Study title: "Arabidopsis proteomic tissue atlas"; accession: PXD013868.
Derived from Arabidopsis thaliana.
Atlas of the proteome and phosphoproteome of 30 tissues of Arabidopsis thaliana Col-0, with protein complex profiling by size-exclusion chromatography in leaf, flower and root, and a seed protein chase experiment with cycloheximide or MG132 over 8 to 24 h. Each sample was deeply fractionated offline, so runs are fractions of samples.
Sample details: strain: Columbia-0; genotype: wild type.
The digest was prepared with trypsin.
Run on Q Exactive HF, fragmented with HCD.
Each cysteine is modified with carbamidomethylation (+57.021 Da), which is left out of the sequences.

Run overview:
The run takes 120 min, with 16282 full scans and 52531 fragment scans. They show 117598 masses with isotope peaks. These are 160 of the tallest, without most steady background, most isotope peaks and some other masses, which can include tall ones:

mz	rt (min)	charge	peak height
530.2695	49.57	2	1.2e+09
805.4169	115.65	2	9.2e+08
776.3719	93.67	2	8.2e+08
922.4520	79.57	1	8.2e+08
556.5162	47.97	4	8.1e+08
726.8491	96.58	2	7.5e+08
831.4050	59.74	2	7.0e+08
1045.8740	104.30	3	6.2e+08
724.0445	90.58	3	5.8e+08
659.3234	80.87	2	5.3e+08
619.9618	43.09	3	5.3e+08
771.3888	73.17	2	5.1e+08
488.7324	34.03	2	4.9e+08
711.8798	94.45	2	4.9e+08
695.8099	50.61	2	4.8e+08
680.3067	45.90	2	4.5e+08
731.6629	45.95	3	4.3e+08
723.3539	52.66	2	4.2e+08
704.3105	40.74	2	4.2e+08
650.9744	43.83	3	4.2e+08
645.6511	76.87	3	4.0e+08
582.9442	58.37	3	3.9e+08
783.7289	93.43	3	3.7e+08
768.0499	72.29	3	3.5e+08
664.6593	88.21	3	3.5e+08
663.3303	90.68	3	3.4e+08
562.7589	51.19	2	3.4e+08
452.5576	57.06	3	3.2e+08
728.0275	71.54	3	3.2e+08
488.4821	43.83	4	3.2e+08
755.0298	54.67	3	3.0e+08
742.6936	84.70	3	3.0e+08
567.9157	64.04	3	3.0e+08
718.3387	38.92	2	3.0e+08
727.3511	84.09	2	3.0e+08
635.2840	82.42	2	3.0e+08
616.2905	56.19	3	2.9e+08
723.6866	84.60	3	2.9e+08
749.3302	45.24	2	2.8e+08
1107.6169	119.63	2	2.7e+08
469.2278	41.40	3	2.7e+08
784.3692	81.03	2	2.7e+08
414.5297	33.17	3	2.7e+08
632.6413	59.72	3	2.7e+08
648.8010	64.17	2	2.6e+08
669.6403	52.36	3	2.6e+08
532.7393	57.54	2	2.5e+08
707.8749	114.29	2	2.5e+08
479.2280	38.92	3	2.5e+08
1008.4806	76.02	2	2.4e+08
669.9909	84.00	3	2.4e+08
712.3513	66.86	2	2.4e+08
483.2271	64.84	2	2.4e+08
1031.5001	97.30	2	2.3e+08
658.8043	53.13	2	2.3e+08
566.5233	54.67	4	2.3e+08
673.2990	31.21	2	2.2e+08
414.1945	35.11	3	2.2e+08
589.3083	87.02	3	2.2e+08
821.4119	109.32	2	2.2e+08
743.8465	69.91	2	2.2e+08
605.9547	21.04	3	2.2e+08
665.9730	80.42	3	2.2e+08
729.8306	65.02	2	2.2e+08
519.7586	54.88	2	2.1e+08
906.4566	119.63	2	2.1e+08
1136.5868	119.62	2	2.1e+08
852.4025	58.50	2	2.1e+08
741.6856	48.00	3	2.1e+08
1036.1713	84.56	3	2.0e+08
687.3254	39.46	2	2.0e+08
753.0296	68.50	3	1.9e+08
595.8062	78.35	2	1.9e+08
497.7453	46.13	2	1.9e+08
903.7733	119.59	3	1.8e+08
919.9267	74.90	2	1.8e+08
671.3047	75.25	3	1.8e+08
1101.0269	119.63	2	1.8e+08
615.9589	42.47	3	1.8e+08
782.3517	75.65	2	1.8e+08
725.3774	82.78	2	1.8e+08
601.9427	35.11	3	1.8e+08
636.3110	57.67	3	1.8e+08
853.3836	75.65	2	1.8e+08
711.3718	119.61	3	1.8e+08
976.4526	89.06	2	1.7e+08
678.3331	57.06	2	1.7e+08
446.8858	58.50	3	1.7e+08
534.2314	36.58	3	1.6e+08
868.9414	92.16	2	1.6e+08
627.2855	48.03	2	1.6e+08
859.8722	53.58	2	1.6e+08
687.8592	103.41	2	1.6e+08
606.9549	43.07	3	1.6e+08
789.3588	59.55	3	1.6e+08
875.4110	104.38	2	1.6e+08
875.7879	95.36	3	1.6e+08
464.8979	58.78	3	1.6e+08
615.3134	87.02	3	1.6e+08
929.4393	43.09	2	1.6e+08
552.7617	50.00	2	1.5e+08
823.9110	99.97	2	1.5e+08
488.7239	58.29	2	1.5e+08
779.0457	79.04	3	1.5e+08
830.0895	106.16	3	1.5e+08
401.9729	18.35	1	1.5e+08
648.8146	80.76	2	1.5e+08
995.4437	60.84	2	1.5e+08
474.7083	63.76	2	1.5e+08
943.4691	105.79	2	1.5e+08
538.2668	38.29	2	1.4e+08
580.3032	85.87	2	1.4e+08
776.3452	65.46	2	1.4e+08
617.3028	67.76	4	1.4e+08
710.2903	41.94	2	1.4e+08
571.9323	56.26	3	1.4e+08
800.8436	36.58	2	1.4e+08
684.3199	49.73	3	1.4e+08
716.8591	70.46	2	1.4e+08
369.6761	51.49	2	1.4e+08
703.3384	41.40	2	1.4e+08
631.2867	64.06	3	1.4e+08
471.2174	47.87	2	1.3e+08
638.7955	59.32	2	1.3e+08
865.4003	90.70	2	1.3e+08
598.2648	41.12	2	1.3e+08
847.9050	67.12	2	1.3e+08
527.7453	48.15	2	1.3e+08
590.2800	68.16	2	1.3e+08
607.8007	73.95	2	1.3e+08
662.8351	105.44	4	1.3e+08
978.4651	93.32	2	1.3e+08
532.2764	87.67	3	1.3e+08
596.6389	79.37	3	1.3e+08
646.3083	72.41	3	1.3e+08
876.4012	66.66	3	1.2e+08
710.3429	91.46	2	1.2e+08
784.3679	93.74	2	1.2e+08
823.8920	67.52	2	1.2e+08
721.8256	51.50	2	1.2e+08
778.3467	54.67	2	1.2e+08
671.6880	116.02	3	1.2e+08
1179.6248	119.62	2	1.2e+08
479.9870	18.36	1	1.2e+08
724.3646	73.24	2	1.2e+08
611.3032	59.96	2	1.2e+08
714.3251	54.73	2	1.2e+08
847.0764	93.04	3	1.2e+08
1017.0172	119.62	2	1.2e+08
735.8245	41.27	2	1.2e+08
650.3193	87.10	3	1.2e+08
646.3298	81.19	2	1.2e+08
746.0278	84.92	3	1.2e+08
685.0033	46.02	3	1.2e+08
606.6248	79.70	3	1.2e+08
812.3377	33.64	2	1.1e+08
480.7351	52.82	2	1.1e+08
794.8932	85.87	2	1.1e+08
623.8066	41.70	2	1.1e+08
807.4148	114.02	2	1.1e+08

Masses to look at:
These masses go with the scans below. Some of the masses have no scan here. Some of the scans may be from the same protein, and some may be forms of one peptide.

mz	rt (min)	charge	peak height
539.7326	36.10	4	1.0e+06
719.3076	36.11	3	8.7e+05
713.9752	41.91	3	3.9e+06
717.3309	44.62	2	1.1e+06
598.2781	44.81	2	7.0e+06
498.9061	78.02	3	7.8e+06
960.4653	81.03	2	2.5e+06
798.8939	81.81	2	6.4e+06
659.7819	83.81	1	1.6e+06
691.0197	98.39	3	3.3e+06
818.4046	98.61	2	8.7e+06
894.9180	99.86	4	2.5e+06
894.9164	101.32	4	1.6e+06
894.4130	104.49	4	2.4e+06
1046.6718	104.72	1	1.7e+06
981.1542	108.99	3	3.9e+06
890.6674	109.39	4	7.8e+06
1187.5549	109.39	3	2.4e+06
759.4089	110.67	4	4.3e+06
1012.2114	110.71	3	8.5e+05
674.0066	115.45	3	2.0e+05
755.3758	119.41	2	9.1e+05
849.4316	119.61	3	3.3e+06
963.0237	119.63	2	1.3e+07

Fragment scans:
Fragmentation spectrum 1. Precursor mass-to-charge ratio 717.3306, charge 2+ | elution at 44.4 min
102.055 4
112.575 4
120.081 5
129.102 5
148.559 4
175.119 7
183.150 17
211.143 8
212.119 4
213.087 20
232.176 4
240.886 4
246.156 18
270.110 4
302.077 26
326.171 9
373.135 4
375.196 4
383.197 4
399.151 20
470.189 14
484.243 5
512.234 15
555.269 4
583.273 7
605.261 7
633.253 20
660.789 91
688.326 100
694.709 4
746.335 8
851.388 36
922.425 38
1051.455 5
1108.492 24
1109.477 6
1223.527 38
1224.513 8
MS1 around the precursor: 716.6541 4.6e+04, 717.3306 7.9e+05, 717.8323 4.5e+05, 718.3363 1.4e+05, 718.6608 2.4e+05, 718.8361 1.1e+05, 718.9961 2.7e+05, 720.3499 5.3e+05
Potential peptides:
#1 LPN(deam)GEAYPSEEAR [99%]
Protein: Protein FAR1-RELATED SEQUENCE 9 (FRS9, Q9SZL7)
What each peak is: 102.055 = imm. E, 175.119 = y1+, 183.150 = a2+, 211.143 = b2+, 213.087 = int. PN(deam), 246.156 = y2+, 270.110 = int. PN(deam)G, 326.171 = b3+, 373.135 = int. N(deam)GEA, 375.196 = y3+, 383.197 = b4+, 399.151 = int. PN(deam)GE, 470.189 = int. PN(deam)GEA, 484.243 = a5+, 512.234 = b5+, 583.273 = b6+, 633.253 = int. PN(deam)GEAY, 660.789 = y12++, 688.326 = y6+, 746.335 = b7+, 851.388 = y7+, 922.425 = y8+, 1051.455 = y9+, 1108.492 = y10+, 1223.527 = y11+

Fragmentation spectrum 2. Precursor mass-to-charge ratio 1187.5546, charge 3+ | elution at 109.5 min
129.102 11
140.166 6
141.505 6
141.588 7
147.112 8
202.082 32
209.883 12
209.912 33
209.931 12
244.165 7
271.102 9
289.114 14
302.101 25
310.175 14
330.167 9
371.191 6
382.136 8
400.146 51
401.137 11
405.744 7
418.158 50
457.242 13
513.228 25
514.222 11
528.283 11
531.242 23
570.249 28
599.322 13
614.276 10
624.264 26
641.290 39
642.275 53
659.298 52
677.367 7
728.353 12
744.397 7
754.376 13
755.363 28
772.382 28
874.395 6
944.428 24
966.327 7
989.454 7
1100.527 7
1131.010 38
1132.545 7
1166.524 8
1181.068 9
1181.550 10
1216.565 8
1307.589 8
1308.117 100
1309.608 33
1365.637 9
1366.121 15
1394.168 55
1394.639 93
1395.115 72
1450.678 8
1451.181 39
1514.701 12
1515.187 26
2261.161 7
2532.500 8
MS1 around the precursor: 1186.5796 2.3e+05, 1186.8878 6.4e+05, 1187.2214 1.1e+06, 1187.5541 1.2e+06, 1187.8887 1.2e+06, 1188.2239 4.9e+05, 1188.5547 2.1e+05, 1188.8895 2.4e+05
Potential peptides:
#1 SNSELGAIGDPSAVGPMHDQMHNLQMLEAAFYK via the M+2 peak [98%]
Protein: Similarity to transcription regulator (Q9FK48)
What each peak is: 129.102 = y1-H2O+, 147.112 = y1+, 202.082 = b2+, 271.102 = b3-H2O+, 289.114 = b3+, 310.175 = y2+, 330.167 = int. SEL, 371.191 = int. ELGA, 400.146 = b4-H2O+, 401.137 = b4-NH3+, 418.158 = b4+, 457.242 = y3+, 513.228 = b5-H2O+, 514.222 = b5-NH3+, 528.283 = y4+, 531.242 = b5+, 570.249 = b6-H2O+, 599.322 = y5+, 641.290 = b7-H2O+, 642.275 = b7-NH3+, 659.298 = b7+, 728.353 = y6+, 754.376 = b8-H2O+, 755.363 = b8-NH3+, 772.382 = b8+, 944.428 = b10+, 1100.527 = y9+, 1131.010 = y19++, 1181.550 = b13-H2O+, 1308.117 = y23++, 1365.637 = y24++, 1450.678 = y26++, 1451.181 = y26++ iso1, 1514.701 = y28++

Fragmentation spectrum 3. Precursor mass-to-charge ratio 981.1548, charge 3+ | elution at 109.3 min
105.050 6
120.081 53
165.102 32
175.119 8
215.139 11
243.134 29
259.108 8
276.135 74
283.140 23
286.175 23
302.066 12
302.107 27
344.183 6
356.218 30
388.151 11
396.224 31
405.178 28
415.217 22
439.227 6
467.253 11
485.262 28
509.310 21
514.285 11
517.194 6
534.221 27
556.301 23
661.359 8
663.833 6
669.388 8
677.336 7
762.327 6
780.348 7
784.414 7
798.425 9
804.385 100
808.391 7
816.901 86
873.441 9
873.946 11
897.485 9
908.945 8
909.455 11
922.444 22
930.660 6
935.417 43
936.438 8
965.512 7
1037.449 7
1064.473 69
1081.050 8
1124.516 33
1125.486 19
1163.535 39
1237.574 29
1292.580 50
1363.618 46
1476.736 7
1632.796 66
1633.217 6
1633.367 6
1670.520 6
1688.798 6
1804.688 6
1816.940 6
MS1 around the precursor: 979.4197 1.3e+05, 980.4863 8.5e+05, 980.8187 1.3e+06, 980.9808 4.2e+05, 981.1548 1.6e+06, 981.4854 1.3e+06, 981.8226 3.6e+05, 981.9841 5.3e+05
Potential peptides:
#1 FQEEFVETLAIPANIISDSGTHTTYR via the M+2 peak [99%]
Protein: Protein FAR1-RELATED SEQUENCE 9 (FRS9, Q9SZL7)
What each peak is: 120.081 = imm. F, 175.119 = y1+, 259.108 = b2-NH3+, 276.135 = b2+, 283.140 = int. PAN, 286.175 = int. TLA, 344.183 = int. ETL, 388.151 = b3-NH3+, 396.224 = int. IPAN, 405.178 = b3+, 415.217 = int. ETLA, 439.227 = y3+, 509.310 = int. PANII, 517.194 = b4-NH3+, 534.221 = b4+, 677.336 = y5+, 780.348 = b6+, 808.391 = y15-NH3++, 816.901 = y15++, 873.441 = y16++, 873.946 = y16++ iso1, 908.945 = y17++, 909.455 = y17++ iso1, 922.444 = y8+, 965.512 = y18++, 1037.449 = y9+, 1124.516 = y10+, 1237.574 = y11+, 1632.796 = y15+, 1816.940 = y17+

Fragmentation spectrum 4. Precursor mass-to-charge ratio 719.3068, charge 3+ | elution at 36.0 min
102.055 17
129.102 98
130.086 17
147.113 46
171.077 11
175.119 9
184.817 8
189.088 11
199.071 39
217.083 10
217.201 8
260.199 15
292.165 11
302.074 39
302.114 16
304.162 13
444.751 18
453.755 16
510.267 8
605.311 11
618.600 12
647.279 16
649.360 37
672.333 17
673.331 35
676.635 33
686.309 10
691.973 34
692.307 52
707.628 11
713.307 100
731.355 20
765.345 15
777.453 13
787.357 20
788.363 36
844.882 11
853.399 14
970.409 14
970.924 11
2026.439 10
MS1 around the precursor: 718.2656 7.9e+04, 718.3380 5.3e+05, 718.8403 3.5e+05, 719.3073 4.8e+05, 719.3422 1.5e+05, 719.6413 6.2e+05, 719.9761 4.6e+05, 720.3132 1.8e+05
Potential peptides:
#1 ESSM(ox)EDHDSSEEKFQNLK [99%]
Protein: Uncharacterized protein (AXX17_At5g27230, A0A178UAG0)
What each peak is: 102.055 = a1+, 129.102 = y1-H2O+, 130.086 = y1-NH3+, 147.113 = y1+, 189.088 = a2+, 199.071 = b2-H2O+, 217.083 = b2+, 260.199 = y2+, 444.751 = y7-H2O++, 453.755 = y7++, 605.311 = y10++, 649.360 = y5+, 713.307 = p-H2O+++, 731.355 = y12++, 777.453 = y6+, 844.882 = y14-NH3++, 853.399 = y14++, 970.409 = y16++

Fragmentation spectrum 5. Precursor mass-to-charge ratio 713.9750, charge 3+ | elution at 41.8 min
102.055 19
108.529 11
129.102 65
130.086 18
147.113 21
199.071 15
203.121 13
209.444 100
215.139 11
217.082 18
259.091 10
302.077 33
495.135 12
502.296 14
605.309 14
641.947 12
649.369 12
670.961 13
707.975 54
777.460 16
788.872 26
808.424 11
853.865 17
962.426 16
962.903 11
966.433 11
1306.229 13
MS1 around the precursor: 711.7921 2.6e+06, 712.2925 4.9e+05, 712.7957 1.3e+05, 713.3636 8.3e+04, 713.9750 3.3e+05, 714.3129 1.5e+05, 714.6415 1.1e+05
Compared with scan 4, this peptide measures about 16.00 Da lighter. The peaks in common include scan 4's b2+, y1+, y5+, y6+ and y10++. Moved by the same mass, divided by the ion's charge: that scan's y16++ to 962.426.
Potential peptides:
#1 ESSMEDHDSSEEKFQNLK [90%]
Protein: Uncharacterized protein (AXX17_At5g27230, A0A178UAG0)
What each peak is: 102.055 = a1+, 129.102 = y1-H2O+, 130.086 = y1-NH3+, 147.113 = y1+, 199.071 = b2-H2O+, 217.082 = b2+, 259.091 = int. EE, 502.296 = y4+, 605.309 = y10++, 641.947 = y16+++, 649.369 = y5+, 670.961 = y17+++, 707.975 = p-H2O+++, 777.460 = y6+, 788.872 = y13++, 962.426 = y16++

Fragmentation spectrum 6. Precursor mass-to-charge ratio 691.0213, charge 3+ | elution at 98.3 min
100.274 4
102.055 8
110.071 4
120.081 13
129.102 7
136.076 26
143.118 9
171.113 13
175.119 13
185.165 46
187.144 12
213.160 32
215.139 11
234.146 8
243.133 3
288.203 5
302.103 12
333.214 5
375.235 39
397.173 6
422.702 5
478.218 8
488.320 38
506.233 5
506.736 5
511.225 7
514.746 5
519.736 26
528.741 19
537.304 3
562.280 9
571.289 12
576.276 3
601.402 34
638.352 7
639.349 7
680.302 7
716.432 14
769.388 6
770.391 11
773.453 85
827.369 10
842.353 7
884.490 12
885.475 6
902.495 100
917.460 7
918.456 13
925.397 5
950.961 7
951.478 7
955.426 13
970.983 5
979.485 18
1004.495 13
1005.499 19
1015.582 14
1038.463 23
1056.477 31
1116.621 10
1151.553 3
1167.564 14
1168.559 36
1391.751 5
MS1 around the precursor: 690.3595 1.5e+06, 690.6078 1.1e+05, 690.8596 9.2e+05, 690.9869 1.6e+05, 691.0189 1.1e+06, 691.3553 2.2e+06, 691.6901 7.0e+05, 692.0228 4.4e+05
Potential peptides:
#1 LGNEEHFQTIEGDLLSLR [99%]
Protein: Nucleoporin (At4g31570, F4JSP7)
What each peak is: 102.055 = imm. E, 110.071 = imm. H, 120.081 = imm. F, 143.118 = a2+, 171.113 = b2+, 175.119 = y1+, 187.144 = int. TI-CO, 215.139 = int. TI, 243.133 = int. IE, 288.203 = y2+, 375.235 = y3+, 397.173 = b4-NH3+, 478.218 = b8++, 488.320 = y4+, 519.736 = b9-H2O++, 528.741 = b9++, 576.276 = b10-H2O++, 601.402 = y5+, 680.302 = b6+, 716.432 = y6+, 773.453 = y7+, 827.369 = b7+, 884.490 = y8-H2O+, 885.475 = y8-NH3+, 902.495 = y8+, 955.426 = b8+, 979.485 = y17++, 1015.582 = y9+, 1038.463 = b9-H2O+, 1056.477 = b9+, 1116.621 = y10+, 1151.553 = b10-H2O+, 1391.751 = y12+
Likely also present: VLYSFMTGFVSK, 2+, precursor 689.86. Ions: 213.160 = b2+, 234.146 = y2+, 333.214 = y3+, 537.304 = y5+, 638.352 = y6+, 769.388 = y7+

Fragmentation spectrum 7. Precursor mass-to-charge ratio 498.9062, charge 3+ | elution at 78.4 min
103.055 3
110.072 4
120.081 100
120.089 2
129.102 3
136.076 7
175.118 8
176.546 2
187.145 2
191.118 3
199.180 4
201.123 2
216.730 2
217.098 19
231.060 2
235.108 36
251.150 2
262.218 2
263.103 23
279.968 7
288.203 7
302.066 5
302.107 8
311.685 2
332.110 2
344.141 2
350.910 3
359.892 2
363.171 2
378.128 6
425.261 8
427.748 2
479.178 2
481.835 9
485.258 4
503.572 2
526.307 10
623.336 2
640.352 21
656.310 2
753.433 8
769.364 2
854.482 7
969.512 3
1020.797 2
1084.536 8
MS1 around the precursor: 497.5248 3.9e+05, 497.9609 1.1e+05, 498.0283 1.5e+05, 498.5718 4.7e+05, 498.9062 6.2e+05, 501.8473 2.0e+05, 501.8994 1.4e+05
Potential peptides: unknown
Several fragments fit a peptide of similar m/z: FDFDDTLNTHLR, 3+, precursor 498.57. Ions: 175.118 = y1+, 263.103 = b2+, 288.203 = y2+, 425.261 = y3+, 526.307 = y4+, 640.352 = y5+, 753.433 = y6+, 854.482 = y7+, 969.512 = y8+, 1084.536 = y9+

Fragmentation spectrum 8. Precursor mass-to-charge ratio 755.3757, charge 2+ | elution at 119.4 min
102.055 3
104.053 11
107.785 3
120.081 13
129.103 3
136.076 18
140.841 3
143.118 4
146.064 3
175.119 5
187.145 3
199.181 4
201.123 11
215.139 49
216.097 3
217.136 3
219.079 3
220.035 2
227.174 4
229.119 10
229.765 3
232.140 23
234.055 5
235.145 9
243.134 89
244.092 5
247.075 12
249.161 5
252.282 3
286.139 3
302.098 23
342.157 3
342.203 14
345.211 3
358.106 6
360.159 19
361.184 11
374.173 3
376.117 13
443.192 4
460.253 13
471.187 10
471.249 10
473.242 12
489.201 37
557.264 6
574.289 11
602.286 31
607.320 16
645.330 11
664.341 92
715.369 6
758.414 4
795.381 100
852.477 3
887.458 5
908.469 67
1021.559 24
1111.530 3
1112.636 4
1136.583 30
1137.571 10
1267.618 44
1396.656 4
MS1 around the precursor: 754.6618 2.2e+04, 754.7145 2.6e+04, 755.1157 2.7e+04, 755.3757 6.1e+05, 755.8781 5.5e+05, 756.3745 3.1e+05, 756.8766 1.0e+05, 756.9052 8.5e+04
Potential peptides:
#1 IEMDLLMGFVEGR [99%]
Protein: Uncharacterized protein (AXX17_At5g27230, A0A178UAG0)
What each peak is: 102.055 = imm. E, 104.053 = imm. M, 120.081 = imm. F, 175.119 = y1+, 199.181 = int. LL-CO, 201.123 = int. DL-CO, 215.139 = a2+, 219.079 = int. MD-CO, 227.174 = int. LL, 229.119 = int. DL, 232.140 = y2+, 243.134 = b2+, 247.075 = int. MD, 286.139 = int. VEG, 342.203 = int. DLL, 358.106 = int. EMD-H2O, 360.159 = int. MDL, 361.184 = y3+, 374.173 = b3+, 376.117 = int. EMD, 460.253 = y4+, 471.187 = b4-H2O+, 473.242 = int. MDLL, 489.201 = b4+, 574.289 = a5+, 602.286 = b5+, 607.320 = y5+, 664.341 = y6+, 715.369 = b6+, 795.381 = y7+, 908.469 = y8+, 1021.559 = y9+, 1136.583 = y10+, 1267.618 = y11+, 1396.656 = y12+

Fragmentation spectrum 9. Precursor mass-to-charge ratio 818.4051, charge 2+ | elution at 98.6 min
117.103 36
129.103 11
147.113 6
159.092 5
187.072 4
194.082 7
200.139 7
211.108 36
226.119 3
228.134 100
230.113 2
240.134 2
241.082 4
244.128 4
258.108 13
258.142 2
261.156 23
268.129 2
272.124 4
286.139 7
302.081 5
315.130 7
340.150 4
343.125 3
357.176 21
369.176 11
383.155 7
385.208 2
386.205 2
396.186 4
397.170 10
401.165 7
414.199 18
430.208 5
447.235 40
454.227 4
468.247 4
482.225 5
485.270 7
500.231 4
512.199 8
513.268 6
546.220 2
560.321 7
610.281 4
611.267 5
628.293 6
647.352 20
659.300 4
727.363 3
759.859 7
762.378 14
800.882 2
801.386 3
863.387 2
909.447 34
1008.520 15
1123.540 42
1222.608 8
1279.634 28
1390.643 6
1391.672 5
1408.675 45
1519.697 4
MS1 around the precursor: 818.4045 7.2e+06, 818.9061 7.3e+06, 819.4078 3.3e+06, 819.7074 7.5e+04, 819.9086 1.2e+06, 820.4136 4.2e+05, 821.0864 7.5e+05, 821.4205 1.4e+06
Potential peptides:
#1 VQEGVDVFDSIWNK [99%]
Protein: Similarity to transcription regulator (Q9FK48)
What each peak is: 129.103 = y1-H2O+, 147.113 = y1+, 159.092 = imm. W, 187.072 = int. EG, 200.139 = a2+, 211.108 = b2-NH3+, 228.134 = b2+, 230.113 = int. QE-CO, 244.128 = y2-NH3+, 258.108 = int. QE, 261.156 = y2+, 268.129 = int. EGV-H2O, 272.124 = int. GVD, 286.139 = int. EGV, 315.130 = int. QEG, 340.150 = b3-NH3+, 357.176 = b3+, 386.205 = a4+, 396.186 = b4-H2O+, 397.170 = b4-NH3+, 401.165 = int. EGVD, 414.199 = b4+, 430.208 = y3-NH3+, 447.235 = y3+, 485.270 = a5+, 513.268 = b5+, 560.321 = y4+, 610.281 = b6-H2O+, 611.267 = b6-NH3+, 628.293 = b6+, 647.352 = y5+, 727.363 = b7+, 759.859 = y13-H2O++, 762.378 = y6+, 909.447 = y7+, 1008.520 = y8+, 1123.540 = y9+, 1222.608 = y10+, 1279.634 = y11+, 1408.675 = y12+, 1519.697 = y13-NH3+

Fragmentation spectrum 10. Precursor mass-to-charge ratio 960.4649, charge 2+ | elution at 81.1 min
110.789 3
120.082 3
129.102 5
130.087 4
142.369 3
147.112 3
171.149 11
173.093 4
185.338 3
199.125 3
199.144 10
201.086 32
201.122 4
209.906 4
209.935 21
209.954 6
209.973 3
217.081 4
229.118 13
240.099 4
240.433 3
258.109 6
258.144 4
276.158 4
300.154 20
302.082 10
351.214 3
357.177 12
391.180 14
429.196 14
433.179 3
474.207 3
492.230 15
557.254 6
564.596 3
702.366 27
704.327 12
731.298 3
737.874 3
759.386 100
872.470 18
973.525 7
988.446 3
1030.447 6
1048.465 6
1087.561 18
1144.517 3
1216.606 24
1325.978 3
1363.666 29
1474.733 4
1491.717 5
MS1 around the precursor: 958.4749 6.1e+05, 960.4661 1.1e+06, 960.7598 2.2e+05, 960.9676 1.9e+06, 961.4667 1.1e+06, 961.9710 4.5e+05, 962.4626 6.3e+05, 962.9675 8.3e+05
Potential peptides:
#1 AEVEQFENTIGPLTDEK [99%]
Protein: Nucleoporin (At4g31570, F4JSP7)
What each peak is: 120.082 = imm. F, 129.102 = y1-H2O+, 130.087 = y1-NH3+, 147.112 = y1+, 173.093 = a2+, 201.086 = b2+, 201.122 = int. EV-CO, 217.081 = int. TD, 229.118 = int. EV, 240.099 = int. EQ-H2O, 258.109 = int. EQ, 258.144 = y2-H2O+, 276.158 = y2+, 300.154 = b3+, 357.177 = int. VEQ, 391.180 = y3+, 429.196 = b4+, 492.230 = y4+, 557.254 = b5+, 702.366 = y6+, 704.327 = b6+, 759.386 = y7+, 872.470 = y8+, 973.525 = y9+, 1030.447 = b9-H2O+, 1048.465 = b9+, 1087.561 = y10+, 1144.517 = b10-NH3+, 1216.606 = y11+, 1363.666 = y12+, 1491.717 = y13+

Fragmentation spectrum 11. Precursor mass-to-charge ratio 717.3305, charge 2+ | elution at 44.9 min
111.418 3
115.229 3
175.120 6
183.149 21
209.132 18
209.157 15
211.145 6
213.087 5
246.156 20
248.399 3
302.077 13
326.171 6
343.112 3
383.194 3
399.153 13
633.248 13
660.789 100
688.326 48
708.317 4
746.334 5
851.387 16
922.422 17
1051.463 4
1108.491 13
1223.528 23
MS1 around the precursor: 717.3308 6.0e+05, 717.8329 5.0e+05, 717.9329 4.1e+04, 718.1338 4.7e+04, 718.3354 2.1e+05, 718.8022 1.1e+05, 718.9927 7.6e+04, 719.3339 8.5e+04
The same precursor as scan 1. Recurring here: scan 1's y2+, y6+, y7+, y8+, y9+, y10+, y11+ and y12++.
Potential peptides:
#1 LPN(deam)GEAYPSEEAR [99%]
Protein: Protein FAR1-RELATED SEQUENCE 9 (FRS9, Q9SZL7)
What each peak is: 175.120 = y1+, 183.149 = a2+, 211.145 = b2+, 213.087 = int. PN(deam), 246.156 = y2+, 326.171 = b3+, 383.194 = b4+, 399.153 = int. PN(deam)GE, 633.248 = int. PN(deam)GEAY, 660.789 = y12++, 688.326 = y6+, 708.317 = p-H2O++, 746.334 = b7+, 851.387 = y7+, 922.422 = y8+, 1051.463 = y9+, 1108.491 = y10+, 1223.528 = y11+

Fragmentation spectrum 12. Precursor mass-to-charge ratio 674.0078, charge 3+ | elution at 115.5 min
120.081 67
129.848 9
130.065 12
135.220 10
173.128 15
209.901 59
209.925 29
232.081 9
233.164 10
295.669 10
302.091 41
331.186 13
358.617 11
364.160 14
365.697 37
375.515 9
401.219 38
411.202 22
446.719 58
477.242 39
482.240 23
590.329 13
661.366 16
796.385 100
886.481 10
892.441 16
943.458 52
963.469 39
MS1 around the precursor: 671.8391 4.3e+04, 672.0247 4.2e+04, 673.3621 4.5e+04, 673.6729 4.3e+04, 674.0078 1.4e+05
Potential peptides: no confident match

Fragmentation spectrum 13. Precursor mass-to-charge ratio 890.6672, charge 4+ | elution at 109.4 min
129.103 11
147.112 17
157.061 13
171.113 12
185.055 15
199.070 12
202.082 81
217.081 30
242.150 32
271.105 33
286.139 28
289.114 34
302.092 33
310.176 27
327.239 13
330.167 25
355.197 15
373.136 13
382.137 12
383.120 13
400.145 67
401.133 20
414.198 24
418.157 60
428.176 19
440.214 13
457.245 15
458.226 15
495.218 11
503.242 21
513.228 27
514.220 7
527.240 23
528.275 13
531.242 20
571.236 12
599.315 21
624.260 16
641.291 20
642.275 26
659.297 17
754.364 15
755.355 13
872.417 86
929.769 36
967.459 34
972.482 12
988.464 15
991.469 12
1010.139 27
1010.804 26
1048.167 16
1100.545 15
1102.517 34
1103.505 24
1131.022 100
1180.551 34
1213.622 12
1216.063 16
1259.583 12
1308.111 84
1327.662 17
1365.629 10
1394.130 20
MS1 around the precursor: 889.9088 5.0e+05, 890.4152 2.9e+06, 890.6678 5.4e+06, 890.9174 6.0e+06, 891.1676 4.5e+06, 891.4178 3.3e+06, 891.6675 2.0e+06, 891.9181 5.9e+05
Potential peptides:
#1 SNSELGAIGDPSAVGPMHDQMHNLQMLEAAFYK via the M+1 peak [99%]
Protein: Similarity to transcription regulator (Q9FK48)
What each peak is: 129.103 = y1-H2O+, 147.112 = y1+, 171.113 = int. LG, 185.055 = b2-NH3+, 199.070 = int. SE-H2O, 202.082 = b2+, 217.081 = int. SE, 242.150 = int. LQ, 271.105 = b3-H2O+, 286.139 = int. IGD, 289.114 = b3+, 310.176 = y2+, 330.167 = int. SEL, 355.197 = int. PSAV, 400.145 = b4-H2O+, 401.133 = b4-NH3+, 418.157 = b4+, 440.214 = y3-NH3+, 457.245 = y3+, 503.242 = a5+, 513.228 = b5-H2O+, 514.220 = b5-NH3+, 528.275 = y4+, 531.242 = b5+, 571.236 = b6-NH3+, 599.315 = y5+, 641.291 = b7-H2O+, 642.275 = b7-NH3+, 659.297 = b7+, 754.364 = b8-H2O+, 755.355 = b8-NH3+, 872.417 = y23+++, 929.769 = y25+++, 967.459 = y26+++, 972.482 = y8+, 988.464 = y16++, 1010.139 = y28+++, 1100.545 = y9+, 1102.517 = y18++, 1131.022 = y19++, 1180.551 = y20++, 1213.622 = y10+, 1216.063 = y21++, 1259.583 = y22++, 1308.111 = y23++, 1327.662 = y11+, 1365.629 = y24++, 1394.130 = y25++

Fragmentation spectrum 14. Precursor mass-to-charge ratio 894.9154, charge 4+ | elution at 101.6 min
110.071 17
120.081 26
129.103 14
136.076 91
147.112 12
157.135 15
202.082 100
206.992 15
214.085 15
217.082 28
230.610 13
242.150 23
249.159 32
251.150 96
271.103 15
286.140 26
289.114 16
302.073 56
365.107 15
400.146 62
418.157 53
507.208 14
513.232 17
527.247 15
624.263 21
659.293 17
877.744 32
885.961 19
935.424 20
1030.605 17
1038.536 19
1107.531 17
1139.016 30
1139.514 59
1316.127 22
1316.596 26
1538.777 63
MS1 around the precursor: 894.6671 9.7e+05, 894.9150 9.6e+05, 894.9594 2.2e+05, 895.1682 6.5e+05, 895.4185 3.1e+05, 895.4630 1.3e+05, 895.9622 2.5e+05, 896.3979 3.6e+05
Potential peptides:
#1 SNSELGAIGDPSAVGPMHDQMHNLQM(ox)LEAAFYK via the M+2 peak [40%]
#2 SNSELGAIGDPSAVGPMHDQM(ox)HNLQMLEAAFYK via the M+2 peak [5%]
#3 SNSELGAIGDPSAVGPM(ox)HDQMHNLQMLEAAFYK via the M+2 peak [5%]
Same sequence; the site is what is uncertain.
Protein: Similarity to transcription regulator (Q9FK48), if the peptide is right
What each peak is under the best match: 110.071 = imm. H, 120.081 = imm. F, 129.103 = y1-H2O+, 136.076 = imm. Y, 147.112 = y1+, 202.082 = b2+, 217.082 = int. SE, 242.150 = int. LQ, 271.103 = b3-H2O+, 286.140 = int. IGD, 289.114 = b3+, 400.146 = b4-H2O+, 418.157 = b4+, 513.232 = b5-H2O+, 659.293 = b7+, 877.744 = y23+++, 1139.016 = y19++, 1139.514 = y19++ iso1

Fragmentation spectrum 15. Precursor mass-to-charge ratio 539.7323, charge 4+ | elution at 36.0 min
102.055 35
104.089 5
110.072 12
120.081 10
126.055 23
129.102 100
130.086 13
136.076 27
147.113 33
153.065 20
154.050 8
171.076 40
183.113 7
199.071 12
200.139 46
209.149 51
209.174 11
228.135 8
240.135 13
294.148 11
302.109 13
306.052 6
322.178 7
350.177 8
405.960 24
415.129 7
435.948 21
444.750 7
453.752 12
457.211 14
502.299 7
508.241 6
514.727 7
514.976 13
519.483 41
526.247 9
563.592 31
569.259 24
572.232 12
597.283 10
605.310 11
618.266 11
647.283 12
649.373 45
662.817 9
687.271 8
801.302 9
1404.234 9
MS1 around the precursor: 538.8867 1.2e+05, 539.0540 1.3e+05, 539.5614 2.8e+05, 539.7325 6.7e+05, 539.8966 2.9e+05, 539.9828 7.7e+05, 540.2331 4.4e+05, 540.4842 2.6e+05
The same neutral mass as scan 4, in a different charge state and at about the same time. Recurring here: scan 4's y1+, y5+, y7++ and y10++.
Potential peptides:
#1 ESSM(ox)EDHDSSEEKFQNLK [99%]
Protein: Uncharacterized protein (AXX17_At5g27230, A0A178UAG0)
What each peak is: 102.055 = a1+, 110.072 = imm. H, 120.081 = imm. F, 129.102 = y1-H2O+, 130.086 = y1-NH3+, 147.113 = y1+, 199.071 = b2-H2O+, 444.750 = y7-H2O++, 453.752 = y7++, 502.299 = y4+, 526.247 = y13+++, 569.259 = y14+++, 605.310 = y10++, 618.266 = y15+++, 647.283 = y16+++, 649.373 = y5+, 662.817 = y11++

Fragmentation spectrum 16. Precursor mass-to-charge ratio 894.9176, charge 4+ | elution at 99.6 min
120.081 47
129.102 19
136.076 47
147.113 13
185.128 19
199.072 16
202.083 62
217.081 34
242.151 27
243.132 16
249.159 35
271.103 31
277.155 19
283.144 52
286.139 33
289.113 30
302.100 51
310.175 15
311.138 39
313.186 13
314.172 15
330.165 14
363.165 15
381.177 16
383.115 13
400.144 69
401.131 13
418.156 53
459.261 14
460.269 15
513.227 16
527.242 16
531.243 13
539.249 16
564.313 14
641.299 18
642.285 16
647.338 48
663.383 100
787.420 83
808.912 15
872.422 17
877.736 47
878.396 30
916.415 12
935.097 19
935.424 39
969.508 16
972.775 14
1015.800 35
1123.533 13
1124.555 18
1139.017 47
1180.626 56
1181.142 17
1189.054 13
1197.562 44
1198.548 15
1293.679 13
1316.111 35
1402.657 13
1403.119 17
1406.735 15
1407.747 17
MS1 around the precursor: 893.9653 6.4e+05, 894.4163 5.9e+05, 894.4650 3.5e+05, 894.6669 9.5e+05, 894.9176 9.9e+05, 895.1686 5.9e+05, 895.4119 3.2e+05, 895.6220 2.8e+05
Potential peptides:
#1 SNSELGAIGDPSAVGPMHDQMHNLQM(ox)LEAAFYK via the M+2 peak [65%]
#2 SNSELGAIGDPSAVGPMHDQM(ox)HNLQMLEAAFYK via the M+2 peak [15%]
#3 SNSELGAIGDPSAVGPM(ox)HDQMHNLQMLEAAFYK via the M+2 peak [10%]
Same sequence; the site is what is uncertain.
Protein: Similarity to transcription regulator (Q9FK48)
What each peak is under the best match: 120.081 = imm. F, 129.102 = y1-H2O+, 136.076 = imm. Y, 147.113 = y1+, 202.083 = b2+, 242.151 = int. LGA, 271.103 = b3-H2O+, 286.139 = int. IGD, 289.113 = b3+, 310.175 = y2+, 314.172 = int. LEA, 330.165 = int. SEL, 400.144 = b4-H2O+, 401.131 = b4-NH3+, 418.156 = b4+, 513.227 = b5-H2O+, 531.243 = b5+, 641.299 = b7-H2O+, 642.285 = b7-NH3+, 877.736 = y23+++, 935.097 = y25+++, 935.424 = y25+++ iso1, 972.775 = y26+++, 1139.017 = y19++, 1316.111 = y23++

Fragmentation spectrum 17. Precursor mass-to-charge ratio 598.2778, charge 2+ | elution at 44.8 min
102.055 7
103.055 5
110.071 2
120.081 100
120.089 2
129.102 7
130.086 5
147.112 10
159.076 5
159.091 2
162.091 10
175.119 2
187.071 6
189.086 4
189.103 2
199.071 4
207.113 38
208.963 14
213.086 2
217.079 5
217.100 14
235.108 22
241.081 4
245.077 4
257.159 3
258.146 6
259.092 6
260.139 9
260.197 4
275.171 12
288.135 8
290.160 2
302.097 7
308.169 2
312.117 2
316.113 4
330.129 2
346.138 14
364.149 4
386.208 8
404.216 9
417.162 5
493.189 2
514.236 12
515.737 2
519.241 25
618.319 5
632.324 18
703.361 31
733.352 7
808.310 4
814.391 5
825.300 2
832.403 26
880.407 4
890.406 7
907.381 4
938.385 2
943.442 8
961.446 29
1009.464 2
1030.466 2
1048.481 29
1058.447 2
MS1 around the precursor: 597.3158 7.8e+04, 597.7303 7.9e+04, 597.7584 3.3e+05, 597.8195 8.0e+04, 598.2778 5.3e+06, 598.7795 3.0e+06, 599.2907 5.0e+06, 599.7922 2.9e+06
Potential peptides:
#1 FSEEALDEQK [99%]
Protein: PHD finger protein ING1 (ING1, Q9LIQ6)
What each peak is: 102.055 = imm. E, 120.081 = imm. F, 129.102 = y1-H2O+, 130.086 = y1-NH3+, 147.112 = y1+, 207.113 = a2+, 217.100 = b2-H2O+, 235.108 = b2+, 241.081 = int. EE-H2O, 245.077 = int. DE, 257.159 = y2-H2O+, 258.146 = y2-NH3+, 259.092 = int. EE, 275.171 = y2+, 312.117 = int. EEA-H2O, 330.129 = int. EEA, 346.138 = b3-H2O+, 364.149 = b3+, 386.208 = y3-H2O+, 404.216 = y3+, 417.162 = int. SEEA, 493.189 = b4+, 515.737 = y9-H2O++, 519.241 = y4+, 632.324 = y5+, 703.361 = y6+, 814.391 = y7-H2O+, 832.403 = y7+, 943.442 = y8-H2O+, 961.446 = y8+, 1030.466 = y9-H2O+, 1048.481 = y9+

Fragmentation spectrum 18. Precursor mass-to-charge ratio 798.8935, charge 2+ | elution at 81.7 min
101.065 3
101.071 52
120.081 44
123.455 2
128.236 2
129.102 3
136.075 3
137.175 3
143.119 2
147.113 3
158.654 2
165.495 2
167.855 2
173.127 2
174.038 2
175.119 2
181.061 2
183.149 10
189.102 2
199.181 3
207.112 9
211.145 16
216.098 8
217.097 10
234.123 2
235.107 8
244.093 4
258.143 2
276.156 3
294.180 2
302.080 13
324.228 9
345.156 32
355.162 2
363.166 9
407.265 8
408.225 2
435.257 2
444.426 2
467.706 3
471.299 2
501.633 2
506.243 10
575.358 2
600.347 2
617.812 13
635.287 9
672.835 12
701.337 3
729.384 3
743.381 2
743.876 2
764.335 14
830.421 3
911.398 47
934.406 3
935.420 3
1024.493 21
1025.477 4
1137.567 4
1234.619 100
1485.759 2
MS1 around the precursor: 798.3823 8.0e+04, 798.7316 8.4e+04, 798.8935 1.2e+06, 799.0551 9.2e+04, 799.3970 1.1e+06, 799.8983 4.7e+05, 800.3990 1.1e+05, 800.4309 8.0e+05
Potential peptides:
#1 FSQPLIFEETEEK [99%]
Protein: Protein FAR1-RELATED SEQUENCE 9 (FRS9, Q9SZL7)
What each peak is: 101.071 = imm. Q, 120.081 = imm. F, 129.102 = y1-H2O+, 147.113 = y1+, 183.149 = int. PL-CO, 207.112 = a2+, 211.145 = int. PL, 216.098 = int. SQ, 217.097 = b2-H2O+, 235.107 = b2+, 258.143 = y2-H2O+, 276.156 = y2+, 324.228 = int. PLI, 345.156 = b3-H2O+, 363.166 = b3+, 471.299 = int. PLIF, 506.243 = y4+, 617.812 = y10++, 635.287 = y5+, 672.835 = y11-H2O++, 729.384 = int. PLIFEE, 764.335 = y6+, 911.398 = y7+, 1137.567 = y9+, 1234.619 = y10+

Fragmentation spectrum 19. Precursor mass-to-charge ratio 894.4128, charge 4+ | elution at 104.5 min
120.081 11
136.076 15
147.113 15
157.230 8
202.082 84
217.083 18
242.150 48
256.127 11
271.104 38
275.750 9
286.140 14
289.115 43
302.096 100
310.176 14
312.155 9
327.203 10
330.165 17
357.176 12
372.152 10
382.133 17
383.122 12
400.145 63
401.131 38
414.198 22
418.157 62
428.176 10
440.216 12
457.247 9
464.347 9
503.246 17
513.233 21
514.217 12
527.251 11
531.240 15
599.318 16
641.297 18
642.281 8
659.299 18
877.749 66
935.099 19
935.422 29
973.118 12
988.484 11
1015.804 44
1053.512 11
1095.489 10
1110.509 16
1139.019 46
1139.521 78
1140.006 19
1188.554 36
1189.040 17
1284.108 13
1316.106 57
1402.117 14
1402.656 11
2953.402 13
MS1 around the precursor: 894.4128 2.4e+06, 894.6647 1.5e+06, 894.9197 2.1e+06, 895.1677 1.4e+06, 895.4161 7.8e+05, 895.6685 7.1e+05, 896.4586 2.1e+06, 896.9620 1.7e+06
Potential peptides:
#1 SNSELGAIGDPSAVGPMHDQMHNLQM(ox)LEAAFYK [85%]
Protein: Similarity to transcription regulator (Q9FK48)
What each peak is: 120.081 = imm. F, 136.076 = imm. Y, 147.113 = y1+, 202.082 = b2+, 217.083 = int. SE, 242.150 = int. LQ, 256.127 = y4-NH3++, 271.104 = b3-H2O+, 286.140 = int. IGD, 289.115 = b3+, 310.176 = y2+, 312.155 = int. SEL-H2O, 330.165 = int. SEL, 357.176 = int. AIGD, 400.145 = b4-H2O+, 401.131 = b4-NH3+, 418.157 = b4+, 440.216 = y3-NH3+, 457.247 = y3+, 503.246 = a5+, 513.233 = b5-H2O+, 514.217 = b5-NH3+, 531.240 = b5+, 599.318 = y5+, 641.297 = b7-H2O+, 642.281 = b7-NH3+, 659.299 = b7+, 877.749 = y23+++, 935.099 = y25+++, 988.484 = y8+, 1110.509 = y18++, 1139.019 = y19++, 1139.521 = y19++ iso1, 1188.554 = y20++, 1284.108 = y23-CH4SO++, 1316.106 = y23++, 1402.117 = y25++

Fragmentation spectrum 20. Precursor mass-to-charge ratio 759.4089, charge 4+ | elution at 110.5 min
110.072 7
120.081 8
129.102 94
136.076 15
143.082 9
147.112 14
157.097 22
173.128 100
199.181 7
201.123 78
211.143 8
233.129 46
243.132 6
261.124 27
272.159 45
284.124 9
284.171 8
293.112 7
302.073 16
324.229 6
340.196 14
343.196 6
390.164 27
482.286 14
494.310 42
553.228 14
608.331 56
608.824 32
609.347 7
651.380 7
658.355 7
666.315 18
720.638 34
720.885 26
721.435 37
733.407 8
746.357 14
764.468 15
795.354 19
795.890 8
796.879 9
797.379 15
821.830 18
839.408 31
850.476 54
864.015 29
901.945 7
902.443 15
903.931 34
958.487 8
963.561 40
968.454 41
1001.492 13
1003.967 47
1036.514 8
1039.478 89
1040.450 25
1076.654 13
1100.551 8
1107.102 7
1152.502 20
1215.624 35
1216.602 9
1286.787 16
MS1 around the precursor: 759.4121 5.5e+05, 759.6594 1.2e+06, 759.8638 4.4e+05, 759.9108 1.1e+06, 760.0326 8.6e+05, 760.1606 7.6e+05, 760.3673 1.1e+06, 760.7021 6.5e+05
Potential peptides:
#1 GVPYEYLEEDLPNKTPLLLELNPLHK [90%]
Protein: Glutathione S-transferase U1 (GSTU1, Q9ZW30)
What each peak is: 110.072 = imm. H, 129.102 = a2+, 136.076 = imm. Y, 147.112 = y1+, 157.097 = b2+, 284.171 = y2+, 324.229 = int. PLL, 340.196 = int. PNK, 390.164 = int. PYE, 482.286 = y8++, 494.310 = y4+, 553.228 = int. PYEY, 651.380 = int. PNKTPL, 666.315 = int. PYEYL, 721.435 = y6+, 795.354 = int. PYEYLE, 850.476 = y7+, 864.015 = y15++, 963.561 = y8+, 1076.654 = y9+, 1107.102 = y19++, 1286.787 = y11+

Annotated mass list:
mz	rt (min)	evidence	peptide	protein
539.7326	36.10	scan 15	ESSM(ox)EDHDSSEEKFQNLK	Uncharacterized protein (A0A178UAG0)
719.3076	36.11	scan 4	ESSM(ox)EDHDSSEEKFQNLK	Uncharacterized protein (A0A178UAG0)
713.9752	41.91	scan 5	ESSMEDHDSSEEKFQNLK	Uncharacterized protein (A0A178UAG0)
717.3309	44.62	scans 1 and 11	LPN(deam)GEAYPSEEAR	FRS9
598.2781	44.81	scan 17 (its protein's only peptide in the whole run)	FSEEALDEQK	ING1 (rests on one peptide)
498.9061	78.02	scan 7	unlabelled	-
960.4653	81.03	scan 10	AEVEQFENTIGPLTDEK	Nucleoporin (F4JSP7)
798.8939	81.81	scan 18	FSQPLIFEETEEK	FRS9
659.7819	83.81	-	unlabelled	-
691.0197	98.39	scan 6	LGNEEHFQTIEGDLLSLR	Nucleoporin (F4JSP7)
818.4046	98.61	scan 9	VQEGVDVFDSIWNK	Similarity to transcription regulator (Q9FK48)
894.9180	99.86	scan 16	SNSELGAIGDPSAVGPMHDQMHNLQM(ox)LEAAFYK via the M+2 peak (site uncertain)	Similarity to transcription regulator (Q9FK48)
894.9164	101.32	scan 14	SNSELGAIGDPSAVGPMHDQMHNLQM(ox)LEAAFYK via the M+2 peak (only a guess)	Similarity to transcription regulator (Q9FK48), if the peptide is right
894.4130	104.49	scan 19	SNSELGAIGDPSAVGPMHDQMHNLQM(ox)LEAAFYK	Similarity to transcription regulator (Q9FK48)
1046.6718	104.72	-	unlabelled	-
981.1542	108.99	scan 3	FQEEFVETLAIPANIISDSGTHTTYR via the M+2 peak	FRS9
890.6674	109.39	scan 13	SNSELGAIGDPSAVGPMHDQMHNLQMLEAAFYK via the M+1 peak	Similarity to transcription regulator (Q9FK48)
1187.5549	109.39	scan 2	SNSELGAIGDPSAVGPMHDQMHNLQMLEAAFYK via the M+2 peak	Similarity to transcription regulator (Q9FK48)
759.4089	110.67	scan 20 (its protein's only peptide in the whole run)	GVPYEYLEEDLPNKTPLLLELNPLHK	GSTU1 (rests on one peptide)
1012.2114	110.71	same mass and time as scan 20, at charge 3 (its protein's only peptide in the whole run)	GVPYEYLEEDLPNKTPLLLELNPLHK	GSTU1 (rests on one peptide)
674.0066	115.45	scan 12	unlabelled	-
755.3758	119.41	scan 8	IEMDLLMGFVEGR	Uncharacterized protein (A0A178UAG0)
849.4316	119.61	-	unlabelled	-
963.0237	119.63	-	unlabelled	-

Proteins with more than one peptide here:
- Scans 1, 3, 11 and 18: 3 peptides of Protein FAR1-RELATED SEQUENCE 9 (FRS9, Q9SZL7). These scans cover residues 150-162, 309-334 and 468-480 of its 545 residues.
- Scans 2, 9, 13, 16 and 19: 2 peptides of Similarity to transcription regulator (Q9FK48). These scans cover residues 18-31 and 714-746 of its 889 residues. Scan 14 may belong here too.
- Scans 4, 5, 8 and 15: 2 peptides of Uncharacterized protein (AXX17_At5g27230, A0A178UAG0). These scans cover residues 38-55 and 112-124 of its 628 residues.
- Scans 6 and 10: 2 peptides of Nucleoporin (At4g31570, F4JSP7). These scans cover residues 600-616 and 1683-1700 of its 2730 residues.